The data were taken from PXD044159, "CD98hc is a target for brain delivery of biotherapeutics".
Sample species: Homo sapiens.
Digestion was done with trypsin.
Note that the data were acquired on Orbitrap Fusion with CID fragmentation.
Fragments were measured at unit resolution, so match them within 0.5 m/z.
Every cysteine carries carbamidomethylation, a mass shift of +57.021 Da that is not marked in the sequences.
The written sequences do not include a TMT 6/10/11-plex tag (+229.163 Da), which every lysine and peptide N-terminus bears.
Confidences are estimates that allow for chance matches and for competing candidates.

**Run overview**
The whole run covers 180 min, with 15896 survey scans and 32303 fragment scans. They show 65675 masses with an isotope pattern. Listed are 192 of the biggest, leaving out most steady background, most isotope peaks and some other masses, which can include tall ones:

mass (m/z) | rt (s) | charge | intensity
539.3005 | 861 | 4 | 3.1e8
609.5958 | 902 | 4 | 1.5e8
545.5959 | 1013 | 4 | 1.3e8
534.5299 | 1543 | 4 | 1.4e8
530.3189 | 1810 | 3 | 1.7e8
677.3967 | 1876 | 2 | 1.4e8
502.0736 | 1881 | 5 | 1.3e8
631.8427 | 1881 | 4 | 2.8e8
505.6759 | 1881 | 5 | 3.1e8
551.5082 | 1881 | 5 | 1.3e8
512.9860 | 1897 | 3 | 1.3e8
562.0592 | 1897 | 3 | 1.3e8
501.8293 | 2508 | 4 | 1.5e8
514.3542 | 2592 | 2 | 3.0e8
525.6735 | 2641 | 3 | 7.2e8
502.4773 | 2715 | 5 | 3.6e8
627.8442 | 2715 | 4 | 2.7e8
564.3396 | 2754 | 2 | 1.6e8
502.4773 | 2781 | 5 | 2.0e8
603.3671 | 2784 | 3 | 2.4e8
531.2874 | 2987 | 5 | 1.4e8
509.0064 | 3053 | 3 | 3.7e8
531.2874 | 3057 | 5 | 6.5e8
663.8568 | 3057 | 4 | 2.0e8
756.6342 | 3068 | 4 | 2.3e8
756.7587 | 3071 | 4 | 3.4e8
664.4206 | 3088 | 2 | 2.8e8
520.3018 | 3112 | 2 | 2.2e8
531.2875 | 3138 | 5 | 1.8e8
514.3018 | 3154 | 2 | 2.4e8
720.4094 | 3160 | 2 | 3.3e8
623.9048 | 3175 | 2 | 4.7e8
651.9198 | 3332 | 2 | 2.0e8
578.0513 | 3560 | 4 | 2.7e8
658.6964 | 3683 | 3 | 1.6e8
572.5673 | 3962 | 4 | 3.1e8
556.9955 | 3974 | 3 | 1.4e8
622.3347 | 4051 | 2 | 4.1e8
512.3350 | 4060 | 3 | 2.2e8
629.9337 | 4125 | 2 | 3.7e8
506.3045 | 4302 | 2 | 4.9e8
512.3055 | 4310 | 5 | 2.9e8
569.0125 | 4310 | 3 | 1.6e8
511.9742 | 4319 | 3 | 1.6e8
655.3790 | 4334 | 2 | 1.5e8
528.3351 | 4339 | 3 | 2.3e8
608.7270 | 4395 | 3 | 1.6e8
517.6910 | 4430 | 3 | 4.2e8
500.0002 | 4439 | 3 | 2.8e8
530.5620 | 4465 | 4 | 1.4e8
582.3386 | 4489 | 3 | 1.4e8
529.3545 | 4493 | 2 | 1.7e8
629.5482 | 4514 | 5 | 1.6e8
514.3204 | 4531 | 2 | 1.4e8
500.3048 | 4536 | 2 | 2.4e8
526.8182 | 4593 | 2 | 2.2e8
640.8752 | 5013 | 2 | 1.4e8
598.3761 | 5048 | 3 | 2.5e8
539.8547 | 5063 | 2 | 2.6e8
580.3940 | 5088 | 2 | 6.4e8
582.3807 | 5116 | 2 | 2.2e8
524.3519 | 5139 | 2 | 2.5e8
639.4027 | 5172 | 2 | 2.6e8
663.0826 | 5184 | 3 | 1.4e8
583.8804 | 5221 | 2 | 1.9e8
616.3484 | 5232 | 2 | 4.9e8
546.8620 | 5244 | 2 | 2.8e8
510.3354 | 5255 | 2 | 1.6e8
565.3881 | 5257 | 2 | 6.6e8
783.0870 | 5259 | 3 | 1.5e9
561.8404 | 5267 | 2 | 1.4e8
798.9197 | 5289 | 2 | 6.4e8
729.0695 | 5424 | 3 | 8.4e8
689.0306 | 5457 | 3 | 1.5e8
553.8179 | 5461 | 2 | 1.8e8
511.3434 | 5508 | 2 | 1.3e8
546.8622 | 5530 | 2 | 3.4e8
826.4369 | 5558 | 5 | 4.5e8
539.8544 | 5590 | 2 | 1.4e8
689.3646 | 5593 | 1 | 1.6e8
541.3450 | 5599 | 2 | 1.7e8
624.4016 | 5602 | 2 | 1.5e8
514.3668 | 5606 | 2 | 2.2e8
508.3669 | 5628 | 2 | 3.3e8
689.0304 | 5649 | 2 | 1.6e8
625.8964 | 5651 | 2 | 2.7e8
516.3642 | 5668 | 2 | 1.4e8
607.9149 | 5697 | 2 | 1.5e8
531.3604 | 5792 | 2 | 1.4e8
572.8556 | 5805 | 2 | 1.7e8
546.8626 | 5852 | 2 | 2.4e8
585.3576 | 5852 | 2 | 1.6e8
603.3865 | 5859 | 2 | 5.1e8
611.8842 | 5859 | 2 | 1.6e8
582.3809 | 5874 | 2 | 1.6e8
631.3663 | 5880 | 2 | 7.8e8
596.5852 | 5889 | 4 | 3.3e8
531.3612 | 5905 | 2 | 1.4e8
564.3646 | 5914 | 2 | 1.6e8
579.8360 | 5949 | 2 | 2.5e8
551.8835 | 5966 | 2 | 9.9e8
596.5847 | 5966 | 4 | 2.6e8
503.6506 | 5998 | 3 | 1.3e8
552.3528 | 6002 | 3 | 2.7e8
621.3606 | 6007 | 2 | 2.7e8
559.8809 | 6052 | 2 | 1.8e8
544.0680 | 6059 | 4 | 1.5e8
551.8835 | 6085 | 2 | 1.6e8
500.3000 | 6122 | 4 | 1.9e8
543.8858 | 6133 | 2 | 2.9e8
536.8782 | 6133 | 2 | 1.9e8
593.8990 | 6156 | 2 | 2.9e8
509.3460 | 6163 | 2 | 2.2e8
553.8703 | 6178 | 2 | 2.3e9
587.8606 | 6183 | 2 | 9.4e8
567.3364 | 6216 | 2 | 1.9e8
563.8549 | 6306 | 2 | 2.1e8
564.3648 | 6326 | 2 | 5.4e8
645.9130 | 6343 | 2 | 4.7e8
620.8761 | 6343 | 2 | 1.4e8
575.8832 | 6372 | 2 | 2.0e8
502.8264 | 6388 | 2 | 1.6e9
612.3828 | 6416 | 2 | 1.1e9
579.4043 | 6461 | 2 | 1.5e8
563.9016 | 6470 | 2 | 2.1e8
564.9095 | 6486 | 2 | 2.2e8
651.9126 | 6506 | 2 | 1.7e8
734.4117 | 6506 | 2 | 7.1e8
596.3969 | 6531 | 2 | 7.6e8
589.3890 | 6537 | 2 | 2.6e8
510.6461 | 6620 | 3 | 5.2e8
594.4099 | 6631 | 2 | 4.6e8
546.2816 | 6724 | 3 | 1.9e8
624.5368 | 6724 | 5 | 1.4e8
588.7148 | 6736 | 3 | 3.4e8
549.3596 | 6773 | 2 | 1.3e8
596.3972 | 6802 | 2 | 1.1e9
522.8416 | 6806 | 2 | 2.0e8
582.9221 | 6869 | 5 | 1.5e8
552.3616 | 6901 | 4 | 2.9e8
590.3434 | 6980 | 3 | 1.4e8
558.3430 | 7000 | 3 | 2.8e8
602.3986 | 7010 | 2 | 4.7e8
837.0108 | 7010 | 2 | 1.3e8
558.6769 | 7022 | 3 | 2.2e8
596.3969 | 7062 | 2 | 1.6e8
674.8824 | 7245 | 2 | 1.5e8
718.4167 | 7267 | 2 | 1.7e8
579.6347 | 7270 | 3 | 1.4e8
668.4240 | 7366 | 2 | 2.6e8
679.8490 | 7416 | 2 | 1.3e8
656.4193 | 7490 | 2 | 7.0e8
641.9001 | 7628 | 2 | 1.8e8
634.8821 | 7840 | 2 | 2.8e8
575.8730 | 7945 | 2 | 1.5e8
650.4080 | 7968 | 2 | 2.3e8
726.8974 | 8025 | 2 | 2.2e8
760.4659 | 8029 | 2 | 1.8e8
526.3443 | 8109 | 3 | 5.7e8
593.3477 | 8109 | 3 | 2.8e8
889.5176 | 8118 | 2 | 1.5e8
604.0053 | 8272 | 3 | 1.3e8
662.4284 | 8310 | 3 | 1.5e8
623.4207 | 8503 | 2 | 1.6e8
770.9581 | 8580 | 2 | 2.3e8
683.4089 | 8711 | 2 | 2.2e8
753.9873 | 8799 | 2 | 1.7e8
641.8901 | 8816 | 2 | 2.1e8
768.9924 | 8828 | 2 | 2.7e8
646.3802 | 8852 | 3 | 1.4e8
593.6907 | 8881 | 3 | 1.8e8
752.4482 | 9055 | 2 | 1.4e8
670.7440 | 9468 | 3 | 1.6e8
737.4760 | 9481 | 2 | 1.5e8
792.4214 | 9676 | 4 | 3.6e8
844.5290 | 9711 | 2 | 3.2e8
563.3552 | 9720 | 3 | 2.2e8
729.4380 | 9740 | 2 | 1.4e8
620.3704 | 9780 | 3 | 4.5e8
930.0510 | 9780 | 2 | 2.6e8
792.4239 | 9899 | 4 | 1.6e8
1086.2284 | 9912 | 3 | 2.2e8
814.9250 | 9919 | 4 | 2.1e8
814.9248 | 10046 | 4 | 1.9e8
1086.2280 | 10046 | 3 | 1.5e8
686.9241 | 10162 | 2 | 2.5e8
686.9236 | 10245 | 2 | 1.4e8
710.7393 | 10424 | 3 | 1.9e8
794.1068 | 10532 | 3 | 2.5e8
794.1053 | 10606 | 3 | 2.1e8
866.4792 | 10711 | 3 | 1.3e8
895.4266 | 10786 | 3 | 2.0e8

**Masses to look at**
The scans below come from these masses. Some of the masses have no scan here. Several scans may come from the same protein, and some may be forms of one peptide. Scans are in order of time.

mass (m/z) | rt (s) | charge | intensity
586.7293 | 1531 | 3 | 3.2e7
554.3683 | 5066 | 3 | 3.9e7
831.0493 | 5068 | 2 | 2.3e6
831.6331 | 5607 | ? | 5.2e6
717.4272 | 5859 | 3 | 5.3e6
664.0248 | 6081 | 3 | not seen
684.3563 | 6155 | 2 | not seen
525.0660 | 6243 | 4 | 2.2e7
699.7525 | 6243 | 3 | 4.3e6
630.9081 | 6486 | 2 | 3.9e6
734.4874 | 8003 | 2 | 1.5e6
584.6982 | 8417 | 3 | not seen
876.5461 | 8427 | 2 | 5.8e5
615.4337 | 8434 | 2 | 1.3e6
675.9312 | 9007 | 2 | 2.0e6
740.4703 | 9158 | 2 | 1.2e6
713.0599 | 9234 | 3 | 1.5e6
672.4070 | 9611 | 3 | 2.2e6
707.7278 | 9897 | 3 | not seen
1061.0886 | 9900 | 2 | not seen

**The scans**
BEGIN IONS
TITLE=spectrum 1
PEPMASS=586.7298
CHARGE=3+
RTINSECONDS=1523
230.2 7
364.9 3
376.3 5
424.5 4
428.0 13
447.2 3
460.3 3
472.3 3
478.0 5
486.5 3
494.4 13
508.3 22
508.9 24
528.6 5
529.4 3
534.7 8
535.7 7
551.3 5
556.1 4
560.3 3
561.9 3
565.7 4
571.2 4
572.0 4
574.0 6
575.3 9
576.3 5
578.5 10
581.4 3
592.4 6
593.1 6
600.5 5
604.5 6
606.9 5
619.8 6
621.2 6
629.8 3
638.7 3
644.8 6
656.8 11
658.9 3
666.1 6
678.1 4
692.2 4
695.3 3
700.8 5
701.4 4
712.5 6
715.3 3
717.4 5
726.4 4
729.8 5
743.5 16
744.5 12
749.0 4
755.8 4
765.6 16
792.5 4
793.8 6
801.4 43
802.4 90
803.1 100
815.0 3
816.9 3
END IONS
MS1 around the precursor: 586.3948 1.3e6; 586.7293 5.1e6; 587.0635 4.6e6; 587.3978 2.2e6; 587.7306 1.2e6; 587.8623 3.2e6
What each peak is:
y1 376.3
y4 575.3
y6 743.5
b3++ 508.3
b7++ 656.8
y4 M+1 576.3
Possible sequences:
#1 AKKPAGAAK (80%)
#2 other (20%)
Protein: Histone H1.4 (H1-4, P10412), if the peptide is right

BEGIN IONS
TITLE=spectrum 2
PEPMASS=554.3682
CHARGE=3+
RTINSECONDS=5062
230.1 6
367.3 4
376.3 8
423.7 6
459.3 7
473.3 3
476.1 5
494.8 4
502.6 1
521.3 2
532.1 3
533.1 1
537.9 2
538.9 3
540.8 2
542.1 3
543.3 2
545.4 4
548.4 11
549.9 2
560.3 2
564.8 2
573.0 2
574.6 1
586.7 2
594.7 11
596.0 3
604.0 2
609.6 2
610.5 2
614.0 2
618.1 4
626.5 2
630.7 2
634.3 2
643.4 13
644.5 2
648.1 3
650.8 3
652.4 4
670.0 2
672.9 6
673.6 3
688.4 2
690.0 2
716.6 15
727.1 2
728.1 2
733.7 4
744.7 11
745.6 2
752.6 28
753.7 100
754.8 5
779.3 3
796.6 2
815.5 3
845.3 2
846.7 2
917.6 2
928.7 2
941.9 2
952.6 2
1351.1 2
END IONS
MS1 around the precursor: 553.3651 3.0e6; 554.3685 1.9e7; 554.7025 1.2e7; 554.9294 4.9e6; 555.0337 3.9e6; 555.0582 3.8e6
What each peak is:
y1 376.3
y2 733.7
y5++ 494.8
y7++ 594.7
b3 473.3
b5 673.6
b6 744.7
b7 815.5
b8 928.7
b9++ 643.4
y2-NH3 716.6
parent-H2O+++ 548.4
b6 M+1 745.6
Possible sequences:
#1 SGVSLAALKK (99%)
Protein: Histone H1.4 (H1-4, P10412) (or a close relative)

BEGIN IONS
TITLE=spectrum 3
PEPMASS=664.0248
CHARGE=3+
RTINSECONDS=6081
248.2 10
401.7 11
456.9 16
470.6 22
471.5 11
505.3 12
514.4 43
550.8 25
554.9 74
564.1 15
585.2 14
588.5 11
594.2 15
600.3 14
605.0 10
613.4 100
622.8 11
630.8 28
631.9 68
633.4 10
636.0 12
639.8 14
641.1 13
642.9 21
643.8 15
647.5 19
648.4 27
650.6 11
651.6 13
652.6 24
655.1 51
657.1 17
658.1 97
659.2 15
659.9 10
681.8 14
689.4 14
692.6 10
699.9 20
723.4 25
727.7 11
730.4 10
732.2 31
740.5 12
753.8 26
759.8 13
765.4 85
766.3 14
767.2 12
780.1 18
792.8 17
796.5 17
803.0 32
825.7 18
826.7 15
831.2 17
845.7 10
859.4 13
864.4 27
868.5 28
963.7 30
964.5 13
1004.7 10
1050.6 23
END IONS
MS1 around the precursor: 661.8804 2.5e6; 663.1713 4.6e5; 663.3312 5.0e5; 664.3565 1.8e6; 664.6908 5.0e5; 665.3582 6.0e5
What each peak is:
y7 765.4
y8 864.4
y9 963.7
y10 1050.6
y15++ 803.0
b5 732.2
b8++ 514.4
b9++ 564.1
b10++ 613.4
b9-H2O++ 554.9
y11++ or y5-NH3 594.2
parent-H2O+++ 658.1
y7 M+1 766.3
Possible sequences:
#1 GVAFQAHSVVPGSFMAR (90%)
Protein: GAS2-like protein 1 (GAS2L1, Q99501)

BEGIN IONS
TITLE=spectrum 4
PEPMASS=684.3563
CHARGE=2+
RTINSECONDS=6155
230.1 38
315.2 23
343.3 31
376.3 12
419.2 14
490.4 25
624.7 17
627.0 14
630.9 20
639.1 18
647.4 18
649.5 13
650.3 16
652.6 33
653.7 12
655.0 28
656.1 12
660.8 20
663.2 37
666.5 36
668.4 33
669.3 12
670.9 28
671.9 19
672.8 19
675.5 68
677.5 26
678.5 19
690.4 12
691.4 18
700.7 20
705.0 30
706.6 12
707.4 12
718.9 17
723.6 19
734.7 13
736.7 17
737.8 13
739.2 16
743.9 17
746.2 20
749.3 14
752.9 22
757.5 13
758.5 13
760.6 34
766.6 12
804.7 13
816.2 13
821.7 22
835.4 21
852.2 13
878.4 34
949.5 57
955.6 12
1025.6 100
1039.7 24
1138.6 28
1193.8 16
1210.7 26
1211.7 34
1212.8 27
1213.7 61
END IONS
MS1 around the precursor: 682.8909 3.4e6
What each peak is:
y3 419.2
y7 878.4
y8 1025.6
b1 343.3
b2 490.4
b4 707.4
b5 835.4
b6 949.5
b8 1193.8
parent-H2O++ 675.5
Possible sequences:
#1 IFGCQNPFR (85%)
#2 other (15%)
Protein: Midasin (MDN1, Q9NU22)

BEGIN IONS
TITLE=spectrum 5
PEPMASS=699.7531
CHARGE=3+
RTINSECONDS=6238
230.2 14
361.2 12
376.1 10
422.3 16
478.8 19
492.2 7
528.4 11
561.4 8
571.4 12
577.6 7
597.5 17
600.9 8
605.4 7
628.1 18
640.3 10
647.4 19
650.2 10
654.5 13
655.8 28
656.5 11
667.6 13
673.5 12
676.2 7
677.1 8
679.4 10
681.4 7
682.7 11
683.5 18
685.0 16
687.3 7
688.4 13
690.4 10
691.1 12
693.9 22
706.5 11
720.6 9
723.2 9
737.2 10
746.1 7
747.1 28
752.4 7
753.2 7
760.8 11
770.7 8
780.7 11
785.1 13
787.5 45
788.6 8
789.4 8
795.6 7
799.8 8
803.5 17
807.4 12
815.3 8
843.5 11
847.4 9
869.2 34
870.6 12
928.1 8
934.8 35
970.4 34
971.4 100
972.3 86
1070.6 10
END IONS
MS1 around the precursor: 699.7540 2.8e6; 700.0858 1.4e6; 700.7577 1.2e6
What each peak is:
y1 376.1
y5 690.4
y6 787.5
y9++ 571.4
y10++ 628.1
y12++ 747.1
y13++ 803.5
y14++ 869.2
b1 361.2
b2 492.2
b3 605.4
b4 706.5
b5 843.5
b5++ 422.3
b6++ 478.8
b7++ 528.4
b9++ 655.8
b12++ 789.4
b4-H2O 688.4
parent-H2O+++ 693.9
y6 M+1 788.6
Possible sequences:
#1 MMLTHLVVRPGLGSK (99%)
Protein: Chromodomain-helicase-DNA-binding protein 3 (CHD3, Q12873) (or a close relative)

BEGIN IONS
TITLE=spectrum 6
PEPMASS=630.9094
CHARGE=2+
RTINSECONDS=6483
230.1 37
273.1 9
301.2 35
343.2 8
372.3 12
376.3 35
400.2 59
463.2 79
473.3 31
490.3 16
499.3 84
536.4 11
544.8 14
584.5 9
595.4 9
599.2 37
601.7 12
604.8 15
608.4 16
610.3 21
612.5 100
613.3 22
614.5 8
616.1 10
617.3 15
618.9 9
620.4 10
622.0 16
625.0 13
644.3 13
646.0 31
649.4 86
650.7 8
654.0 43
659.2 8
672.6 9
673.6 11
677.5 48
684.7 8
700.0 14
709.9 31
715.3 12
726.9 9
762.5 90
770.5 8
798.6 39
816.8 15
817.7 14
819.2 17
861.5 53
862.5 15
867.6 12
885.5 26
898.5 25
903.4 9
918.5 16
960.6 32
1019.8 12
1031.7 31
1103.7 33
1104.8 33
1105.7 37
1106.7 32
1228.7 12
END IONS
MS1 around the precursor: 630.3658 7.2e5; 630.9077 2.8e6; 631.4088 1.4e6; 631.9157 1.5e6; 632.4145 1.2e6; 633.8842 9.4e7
What each peak is:
y1 376.3
y2 463.2
y3 649.4
y4 762.5
y5 861.5
y6 960.6
b1 301.2
b2 400.2
b3 499.3
b4 612.5
b5 798.6
b6 885.5
a1 273.1
a2 372.3
a5 770.5
parent-H2O++ 622.0
b4 M+1 613.3
y5 M+1 862.5
Possible sequences:
#1 AVVLWSK (99%)
Protein: Contactin-2 (CNTN2, Q02246)

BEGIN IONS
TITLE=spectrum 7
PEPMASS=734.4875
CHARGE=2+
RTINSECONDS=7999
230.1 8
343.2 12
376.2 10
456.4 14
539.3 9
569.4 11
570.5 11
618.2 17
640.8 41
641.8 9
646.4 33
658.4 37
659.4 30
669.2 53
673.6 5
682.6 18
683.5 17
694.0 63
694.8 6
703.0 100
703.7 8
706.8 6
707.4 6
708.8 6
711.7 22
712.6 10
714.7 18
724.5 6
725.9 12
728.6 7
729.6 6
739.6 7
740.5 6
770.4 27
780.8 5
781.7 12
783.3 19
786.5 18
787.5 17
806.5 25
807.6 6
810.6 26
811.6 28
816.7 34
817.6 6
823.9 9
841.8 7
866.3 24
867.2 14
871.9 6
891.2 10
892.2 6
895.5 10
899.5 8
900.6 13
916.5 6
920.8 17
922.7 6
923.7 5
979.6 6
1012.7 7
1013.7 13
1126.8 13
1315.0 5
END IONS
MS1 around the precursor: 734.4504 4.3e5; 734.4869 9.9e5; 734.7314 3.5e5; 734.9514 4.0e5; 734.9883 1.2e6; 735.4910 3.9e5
What each peak is:
y1 376.2
y4 658.4
y5 786.5
y6 899.5
y7 1012.7
b1 343.2
b2 456.4
b3 569.4
b4 682.6
b5 810.6
Possible sequences:
#1 ILLIQQPGK (80%)
#2 other (20%)
Protein: Ribonucleases P/MRP protein subunit POP1 (POP1, Q99575), if the peptide is right

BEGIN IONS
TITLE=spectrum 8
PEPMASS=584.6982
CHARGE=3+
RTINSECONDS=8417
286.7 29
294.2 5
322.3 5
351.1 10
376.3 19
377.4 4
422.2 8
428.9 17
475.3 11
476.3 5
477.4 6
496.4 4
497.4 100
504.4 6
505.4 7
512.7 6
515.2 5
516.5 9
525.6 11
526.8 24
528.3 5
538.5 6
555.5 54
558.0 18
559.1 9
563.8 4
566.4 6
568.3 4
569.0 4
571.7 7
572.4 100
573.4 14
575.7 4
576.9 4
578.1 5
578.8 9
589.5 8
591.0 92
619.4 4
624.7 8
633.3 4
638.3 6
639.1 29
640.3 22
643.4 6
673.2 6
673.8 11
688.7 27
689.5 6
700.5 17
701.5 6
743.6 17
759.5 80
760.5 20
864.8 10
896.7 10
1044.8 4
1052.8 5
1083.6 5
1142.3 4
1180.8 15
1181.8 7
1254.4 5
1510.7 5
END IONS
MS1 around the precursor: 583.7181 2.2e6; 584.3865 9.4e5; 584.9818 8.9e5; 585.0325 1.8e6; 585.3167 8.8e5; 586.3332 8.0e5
What each peak is:
y1 376.3
y2 475.3
y3 572.4
y3++ 286.7
y4 643.4
y4++ 322.3
y5 700.5
y7 896.7
y8++ 497.4
y10++ 619.4
b3 515.2
b5 759.5
b6++ 428.9
b7++ 477.4
b8 1052.8
b8++ 526.8
b9++ 555.5
b10 1180.8
b10++ 591.0
parent-H2O+++ 578.8
y1 M+1 377.4
y3 M+1 573.4
y5 M+1 701.5
b5 M+1 760.5
b10 M+1 1181.8
Possible sequences:
#1 LTAPFPPVGAPVK (99%)
Protein: Collagen alpha-1(VIII) chain (COL8A1, P27658)

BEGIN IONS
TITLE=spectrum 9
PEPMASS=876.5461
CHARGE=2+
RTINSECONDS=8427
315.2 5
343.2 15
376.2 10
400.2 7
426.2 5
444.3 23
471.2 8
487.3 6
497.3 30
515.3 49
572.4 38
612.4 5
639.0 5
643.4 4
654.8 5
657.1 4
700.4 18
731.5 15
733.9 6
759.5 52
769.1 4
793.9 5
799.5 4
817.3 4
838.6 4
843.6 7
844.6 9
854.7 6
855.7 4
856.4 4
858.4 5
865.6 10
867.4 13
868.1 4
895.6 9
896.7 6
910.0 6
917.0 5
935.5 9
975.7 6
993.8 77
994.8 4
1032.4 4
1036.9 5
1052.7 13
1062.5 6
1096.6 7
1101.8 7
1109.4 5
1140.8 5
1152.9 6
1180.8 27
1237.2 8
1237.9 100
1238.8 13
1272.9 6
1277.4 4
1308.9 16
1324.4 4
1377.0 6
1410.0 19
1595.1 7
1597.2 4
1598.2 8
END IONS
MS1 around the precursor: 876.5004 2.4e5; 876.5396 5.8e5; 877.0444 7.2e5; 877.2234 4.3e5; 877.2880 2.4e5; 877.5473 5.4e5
Same neutral mass as scan 8, at another charge and at about the same time. Shared peaks include that scan's b3, b5, b8, b10, y1, y3, y4 and y5.
What each peak is:
y1 376.2
y3 572.4
y4 643.4
y5 700.4
y6 799.5
y6++ 400.2
y8 993.8
y9 1140.8
y10 1237.9
y11 1308.9
y12 1410.0
b1 343.2
b2 444.3
b3 515.3
b4 612.4
b5 759.5
b6 856.4
b8 1052.7
b10 1180.8
b12 1377.0
b2-H2O 426.2
b6-H2O 838.6
b7-H2O 935.5
a1 315.2
a3 487.3
a5 731.5
b3-H2O or y8++ 497.3
parent-H2O++ 867.4
y8 M+1 994.8
y10 M+1 1238.8
Possible sequences:
#1 LTAPFPPVGAPVK (99%)
Protein: Collagen alpha-1(VIII) chain (COL8A1, P27658)

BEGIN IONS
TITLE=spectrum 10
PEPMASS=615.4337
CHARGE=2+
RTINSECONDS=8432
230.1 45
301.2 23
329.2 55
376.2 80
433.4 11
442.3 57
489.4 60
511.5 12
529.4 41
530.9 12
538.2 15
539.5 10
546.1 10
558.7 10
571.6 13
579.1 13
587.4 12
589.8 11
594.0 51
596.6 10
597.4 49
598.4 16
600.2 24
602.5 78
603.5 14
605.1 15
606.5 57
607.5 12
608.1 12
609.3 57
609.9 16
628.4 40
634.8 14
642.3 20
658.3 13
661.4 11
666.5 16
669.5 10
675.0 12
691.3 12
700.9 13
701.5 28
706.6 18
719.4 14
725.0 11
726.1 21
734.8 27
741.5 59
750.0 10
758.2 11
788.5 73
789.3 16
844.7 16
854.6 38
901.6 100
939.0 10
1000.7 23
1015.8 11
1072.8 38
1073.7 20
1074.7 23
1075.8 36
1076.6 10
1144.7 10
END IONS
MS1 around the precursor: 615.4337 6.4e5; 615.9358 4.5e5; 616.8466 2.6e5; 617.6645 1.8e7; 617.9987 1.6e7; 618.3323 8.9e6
What each peak is:
y1 376.2
y2 489.4
y3 602.5
y4 701.5
y5 788.5
y6 901.6
b1 329.2
b2 442.3
b3 529.4
b4 628.4
b5 741.5
b6 854.6
a1 301.2
parent-H2O++ 606.5
y3 M+1 603.5
Possible sequences:
#1 VLSVLIK (65%)
#2 VLSVIIK (35%)
Protein: Bridge-like lipid transfer protein family member 1 (BLTP1, Q2LD37) (or a close relative)

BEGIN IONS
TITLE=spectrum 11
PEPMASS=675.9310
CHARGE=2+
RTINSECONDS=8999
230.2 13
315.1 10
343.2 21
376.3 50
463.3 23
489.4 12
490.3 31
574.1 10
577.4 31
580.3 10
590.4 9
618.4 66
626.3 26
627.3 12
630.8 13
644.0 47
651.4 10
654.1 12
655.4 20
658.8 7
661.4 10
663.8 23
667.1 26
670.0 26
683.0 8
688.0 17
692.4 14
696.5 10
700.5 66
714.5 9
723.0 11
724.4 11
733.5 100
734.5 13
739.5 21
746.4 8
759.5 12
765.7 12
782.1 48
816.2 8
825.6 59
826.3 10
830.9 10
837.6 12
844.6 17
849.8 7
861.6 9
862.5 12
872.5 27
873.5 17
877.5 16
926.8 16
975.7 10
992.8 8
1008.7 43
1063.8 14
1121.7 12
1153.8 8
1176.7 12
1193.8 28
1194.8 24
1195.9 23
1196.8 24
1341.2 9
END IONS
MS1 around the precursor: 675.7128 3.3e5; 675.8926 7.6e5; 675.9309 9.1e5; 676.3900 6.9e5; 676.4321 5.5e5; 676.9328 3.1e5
What each peak is:
y1 376.3
y2 489.4
y4 733.5
y5 861.6
y6 1008.7
b1 343.2
b2 490.3
b3 618.4
b5 862.5
b6 975.7
a3 590.4
parent-H2O++ 667.1
y4 M+1 734.5
Possible sequences:
#1 LFQPFLK (30%)
#2 IFQPFLK (30%)
#3 other (40%)
Protein: Midasin (MDN1, Q9NU22) (or a close relative), if the peptide is right

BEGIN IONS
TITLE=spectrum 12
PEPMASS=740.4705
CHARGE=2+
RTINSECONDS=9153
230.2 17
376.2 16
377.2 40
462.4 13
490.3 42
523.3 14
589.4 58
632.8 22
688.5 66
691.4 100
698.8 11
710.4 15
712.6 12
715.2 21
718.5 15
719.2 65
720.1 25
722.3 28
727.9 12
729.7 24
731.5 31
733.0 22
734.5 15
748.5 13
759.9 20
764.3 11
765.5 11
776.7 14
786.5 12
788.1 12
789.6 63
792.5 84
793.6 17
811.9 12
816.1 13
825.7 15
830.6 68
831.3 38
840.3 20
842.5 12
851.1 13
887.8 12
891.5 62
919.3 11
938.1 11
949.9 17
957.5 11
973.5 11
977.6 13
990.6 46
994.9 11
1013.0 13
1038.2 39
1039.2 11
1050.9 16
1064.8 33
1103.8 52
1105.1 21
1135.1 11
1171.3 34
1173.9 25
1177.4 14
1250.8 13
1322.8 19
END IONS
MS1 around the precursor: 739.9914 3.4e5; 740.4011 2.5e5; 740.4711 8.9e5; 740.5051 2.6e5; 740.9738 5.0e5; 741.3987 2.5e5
What each peak is:
y1 376.2
y2 523.3
y4 691.4
y5 792.5
y6 891.5
y7 990.6
y8 1103.8
b1 377.2
b2 490.3
b3 589.4
b4 688.5
b5 789.6
b7 957.5
a2 462.4
parent-H2O++ 731.5
y5 M+1 793.6
Possible sequences:
#1 FIVVTPAFK (99%)
Protein: Bridge-like lipid transfer protein family member 1 (BLTP1, Q2LD37)

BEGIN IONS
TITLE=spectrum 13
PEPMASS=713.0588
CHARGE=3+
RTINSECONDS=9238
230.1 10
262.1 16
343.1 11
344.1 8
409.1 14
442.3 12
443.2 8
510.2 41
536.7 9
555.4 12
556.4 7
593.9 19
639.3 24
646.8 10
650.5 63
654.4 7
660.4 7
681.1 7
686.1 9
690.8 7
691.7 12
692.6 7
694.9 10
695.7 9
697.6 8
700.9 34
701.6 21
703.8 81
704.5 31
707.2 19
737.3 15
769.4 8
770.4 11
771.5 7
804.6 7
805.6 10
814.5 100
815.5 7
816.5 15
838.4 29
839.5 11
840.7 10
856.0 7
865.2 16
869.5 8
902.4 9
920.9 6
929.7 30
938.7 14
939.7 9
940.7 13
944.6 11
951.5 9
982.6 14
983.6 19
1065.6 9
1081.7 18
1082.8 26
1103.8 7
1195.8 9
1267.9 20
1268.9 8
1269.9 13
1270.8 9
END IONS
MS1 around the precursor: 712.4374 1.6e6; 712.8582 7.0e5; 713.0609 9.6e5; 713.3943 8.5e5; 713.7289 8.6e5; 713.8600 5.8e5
What each peak is:
y2 262.1
y3 409.1
y4 510.2
y6 737.3
y7 838.4
y8 951.5
y9 1065.6
b5 816.5
b6 944.6
b8++ 593.9
b9++ 650.5
b10++ 700.9
b12++ 814.5
b13++ 865.2
b14++ 938.7
b12-H2O++ 805.6
b13-H2O++ 856.0
b14-H2O++ 929.7
parent-H2O+++ 707.2
y7 M+1 839.5
Possible sequences:
#1 NIFVLQQNLTNITM(ox)SR (99%)
Protein: Exocyst complex component 4 (EXOC4, Q96A65)

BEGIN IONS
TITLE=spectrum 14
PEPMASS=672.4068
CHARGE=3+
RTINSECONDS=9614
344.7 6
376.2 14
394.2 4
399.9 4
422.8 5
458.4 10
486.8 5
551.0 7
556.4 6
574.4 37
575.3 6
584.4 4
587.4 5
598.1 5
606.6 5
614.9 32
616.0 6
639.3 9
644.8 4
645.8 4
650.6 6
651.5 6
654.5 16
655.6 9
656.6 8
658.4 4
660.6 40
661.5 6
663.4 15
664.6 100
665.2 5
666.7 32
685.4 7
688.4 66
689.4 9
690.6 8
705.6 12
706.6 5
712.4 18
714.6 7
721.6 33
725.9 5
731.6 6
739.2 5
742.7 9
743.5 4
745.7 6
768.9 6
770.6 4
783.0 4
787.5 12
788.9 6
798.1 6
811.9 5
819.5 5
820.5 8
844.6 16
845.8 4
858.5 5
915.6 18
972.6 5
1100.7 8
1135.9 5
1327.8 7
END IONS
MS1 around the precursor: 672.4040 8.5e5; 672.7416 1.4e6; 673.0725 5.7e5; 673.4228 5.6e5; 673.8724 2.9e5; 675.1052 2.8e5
What each peak is:
y1 376.2
y3 574.4
y4 688.4
y4++ 344.7
y5 787.5
b3 584.4
b4 731.6
b5 844.6
b7 972.6
b9++ 614.9
b10 1327.8
b10++ 664.6
b11++ 721.6
b13++ 820.5
b4-NH3 714.6
b11-H2O++ 712.4
y6++ or b6++ 458.4
b6 or y6 915.6
parent-H2O+++ 666.7
y3 M+1 575.3
y4 M+1 689.4
Possible sequences:
#1 LLQFLAGQQVNPTK (99%)
Protein: Checkpoint protein HUS1 (HUS1, O60921)

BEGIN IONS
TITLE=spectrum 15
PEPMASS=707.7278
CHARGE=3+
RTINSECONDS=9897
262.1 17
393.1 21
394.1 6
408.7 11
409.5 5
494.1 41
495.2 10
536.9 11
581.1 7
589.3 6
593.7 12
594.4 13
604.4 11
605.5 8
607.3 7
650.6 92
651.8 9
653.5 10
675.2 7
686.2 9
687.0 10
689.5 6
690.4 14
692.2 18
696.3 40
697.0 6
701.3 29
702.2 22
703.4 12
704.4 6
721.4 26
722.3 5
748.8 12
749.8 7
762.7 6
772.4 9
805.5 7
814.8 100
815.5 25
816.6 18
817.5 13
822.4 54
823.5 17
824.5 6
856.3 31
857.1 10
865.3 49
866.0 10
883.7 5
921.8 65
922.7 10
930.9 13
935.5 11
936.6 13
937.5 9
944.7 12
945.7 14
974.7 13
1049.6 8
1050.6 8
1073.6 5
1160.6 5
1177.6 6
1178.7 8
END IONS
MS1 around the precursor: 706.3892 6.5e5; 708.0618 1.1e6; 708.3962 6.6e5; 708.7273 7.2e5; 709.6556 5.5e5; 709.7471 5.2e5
Relative to scan 13, the neutral mass is about 15.99 Da lighter. Shared peaks include that scan's b6, b8++, b9++, b12++, b13++ and y2. Moved by the same mass, divided by the ion's charge: that scan's b14++ to 930.9, y3 to 393.1, y4 to 494.1, y6 to 721.4, y7 to 822.4.
What each peak is:
y2 262.1
y3 393.1
y4 494.1
y5 607.3
y6 721.4
y7 822.4
y8 935.5
y9 1049.6
y10 1177.6
y11++ 653.5
b3 604.4
b6 944.7
b8++ 593.7
b9++ 650.6
b12++ 814.8
b13++ 865.3
b14++ 930.9
y10-NH3 1160.6
b10-H2O++ 692.2
b13-H2O++ 856.3
b14-H2O++ 921.8
y3 M+1 394.1
y4 M+1 495.2
y6 M+1 722.3
y7 M+1 823.5
Possible sequences:
#1 NIFVLQQNLTNITMSR (99%)
Protein: Exocyst complex component 4 (EXOC4, Q96A65)

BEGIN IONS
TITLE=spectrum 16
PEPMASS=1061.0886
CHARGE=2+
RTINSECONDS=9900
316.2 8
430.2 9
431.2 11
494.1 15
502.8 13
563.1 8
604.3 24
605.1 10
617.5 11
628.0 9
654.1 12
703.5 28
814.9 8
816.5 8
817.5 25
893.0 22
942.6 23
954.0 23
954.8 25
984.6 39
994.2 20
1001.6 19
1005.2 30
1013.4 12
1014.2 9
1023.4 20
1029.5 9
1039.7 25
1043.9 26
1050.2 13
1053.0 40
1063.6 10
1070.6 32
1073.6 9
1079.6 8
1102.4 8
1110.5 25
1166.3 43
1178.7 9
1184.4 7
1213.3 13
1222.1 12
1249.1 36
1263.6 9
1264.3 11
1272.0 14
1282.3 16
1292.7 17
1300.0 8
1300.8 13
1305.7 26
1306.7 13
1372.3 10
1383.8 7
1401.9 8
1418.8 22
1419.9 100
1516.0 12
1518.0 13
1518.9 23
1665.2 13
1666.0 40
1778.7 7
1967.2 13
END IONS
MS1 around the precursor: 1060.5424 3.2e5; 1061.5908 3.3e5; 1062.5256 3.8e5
What each peak is:
y4 494.1
y11 1305.7
y12 1418.8
y13 1518.0
b3 604.3
b4 703.5
b5 816.5
b9 1300.0
b10-NH3 1383.8
a1 316.2
parent-NH3++ 1053.0
y11 M+1 1306.7
Possible sequences:
#1 NIFVLQQNLTNITMSR (90%)
Protein: Exocyst complex component 4 (EXOC4, Q96A65)

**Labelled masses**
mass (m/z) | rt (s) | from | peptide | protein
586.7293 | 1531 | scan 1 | AKKPAGAAK (uncertain) | H1-4, if the peptide is right
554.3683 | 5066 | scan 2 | SGVSLAALKK | H1-4 (or a close relative)
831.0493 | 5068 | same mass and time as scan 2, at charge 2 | SGVSLAALKK | H1-4 (or a close relative)
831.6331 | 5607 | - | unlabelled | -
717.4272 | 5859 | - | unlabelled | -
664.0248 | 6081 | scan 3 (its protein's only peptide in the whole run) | GVAFQAHSVVPGSFMAR | GAS2L1 (rests on one peptide)
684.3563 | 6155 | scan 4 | IFGCQNPFR | MDN1
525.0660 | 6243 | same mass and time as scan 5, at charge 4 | MMLTHLVVRPGLGSK | CHD3 (or a close relative)
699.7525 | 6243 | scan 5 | MMLTHLVVRPGLGSK | CHD3 (or a close relative)
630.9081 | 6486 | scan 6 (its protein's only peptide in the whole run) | AVVLWSK | CNTN2 (rests on one peptide)
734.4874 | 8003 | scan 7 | ILLIQQPGK (uncertain) | POP1, if the peptide is right
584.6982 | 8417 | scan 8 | LTAPFPPVGAPVK | COL8A1
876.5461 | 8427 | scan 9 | LTAPFPPVGAPVK | COL8A1
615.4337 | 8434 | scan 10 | VLSVLIK (I or L uncertain) | BLTP1 (or a close relative)
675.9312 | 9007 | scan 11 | LFQPFLK (only a guess) | MDN1 (or a close relative), if the peptide is right
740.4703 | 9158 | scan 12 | FIVVTPAFK | BLTP1
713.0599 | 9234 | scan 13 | NIFVLQQNLTNITM(ox)SR | EXOC4
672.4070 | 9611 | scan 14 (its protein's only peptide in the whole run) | LLQFLAGQQVNPTK | HUS1 (rests on one peptide)
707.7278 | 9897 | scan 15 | NIFVLQQNLTNITMSR | EXOC4
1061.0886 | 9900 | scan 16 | NIFVLQQNLTNITMSR | EXOC4

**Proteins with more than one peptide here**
- Scans 10 and 12: 2 peptides of Bridge-like lipid transfer protein family member 1 (BLTP1, Q2LD37). These scans cover residues 2150-2158 and 4979-4985 of its 5005 residues. 1 of the peptides could also come from a close relative.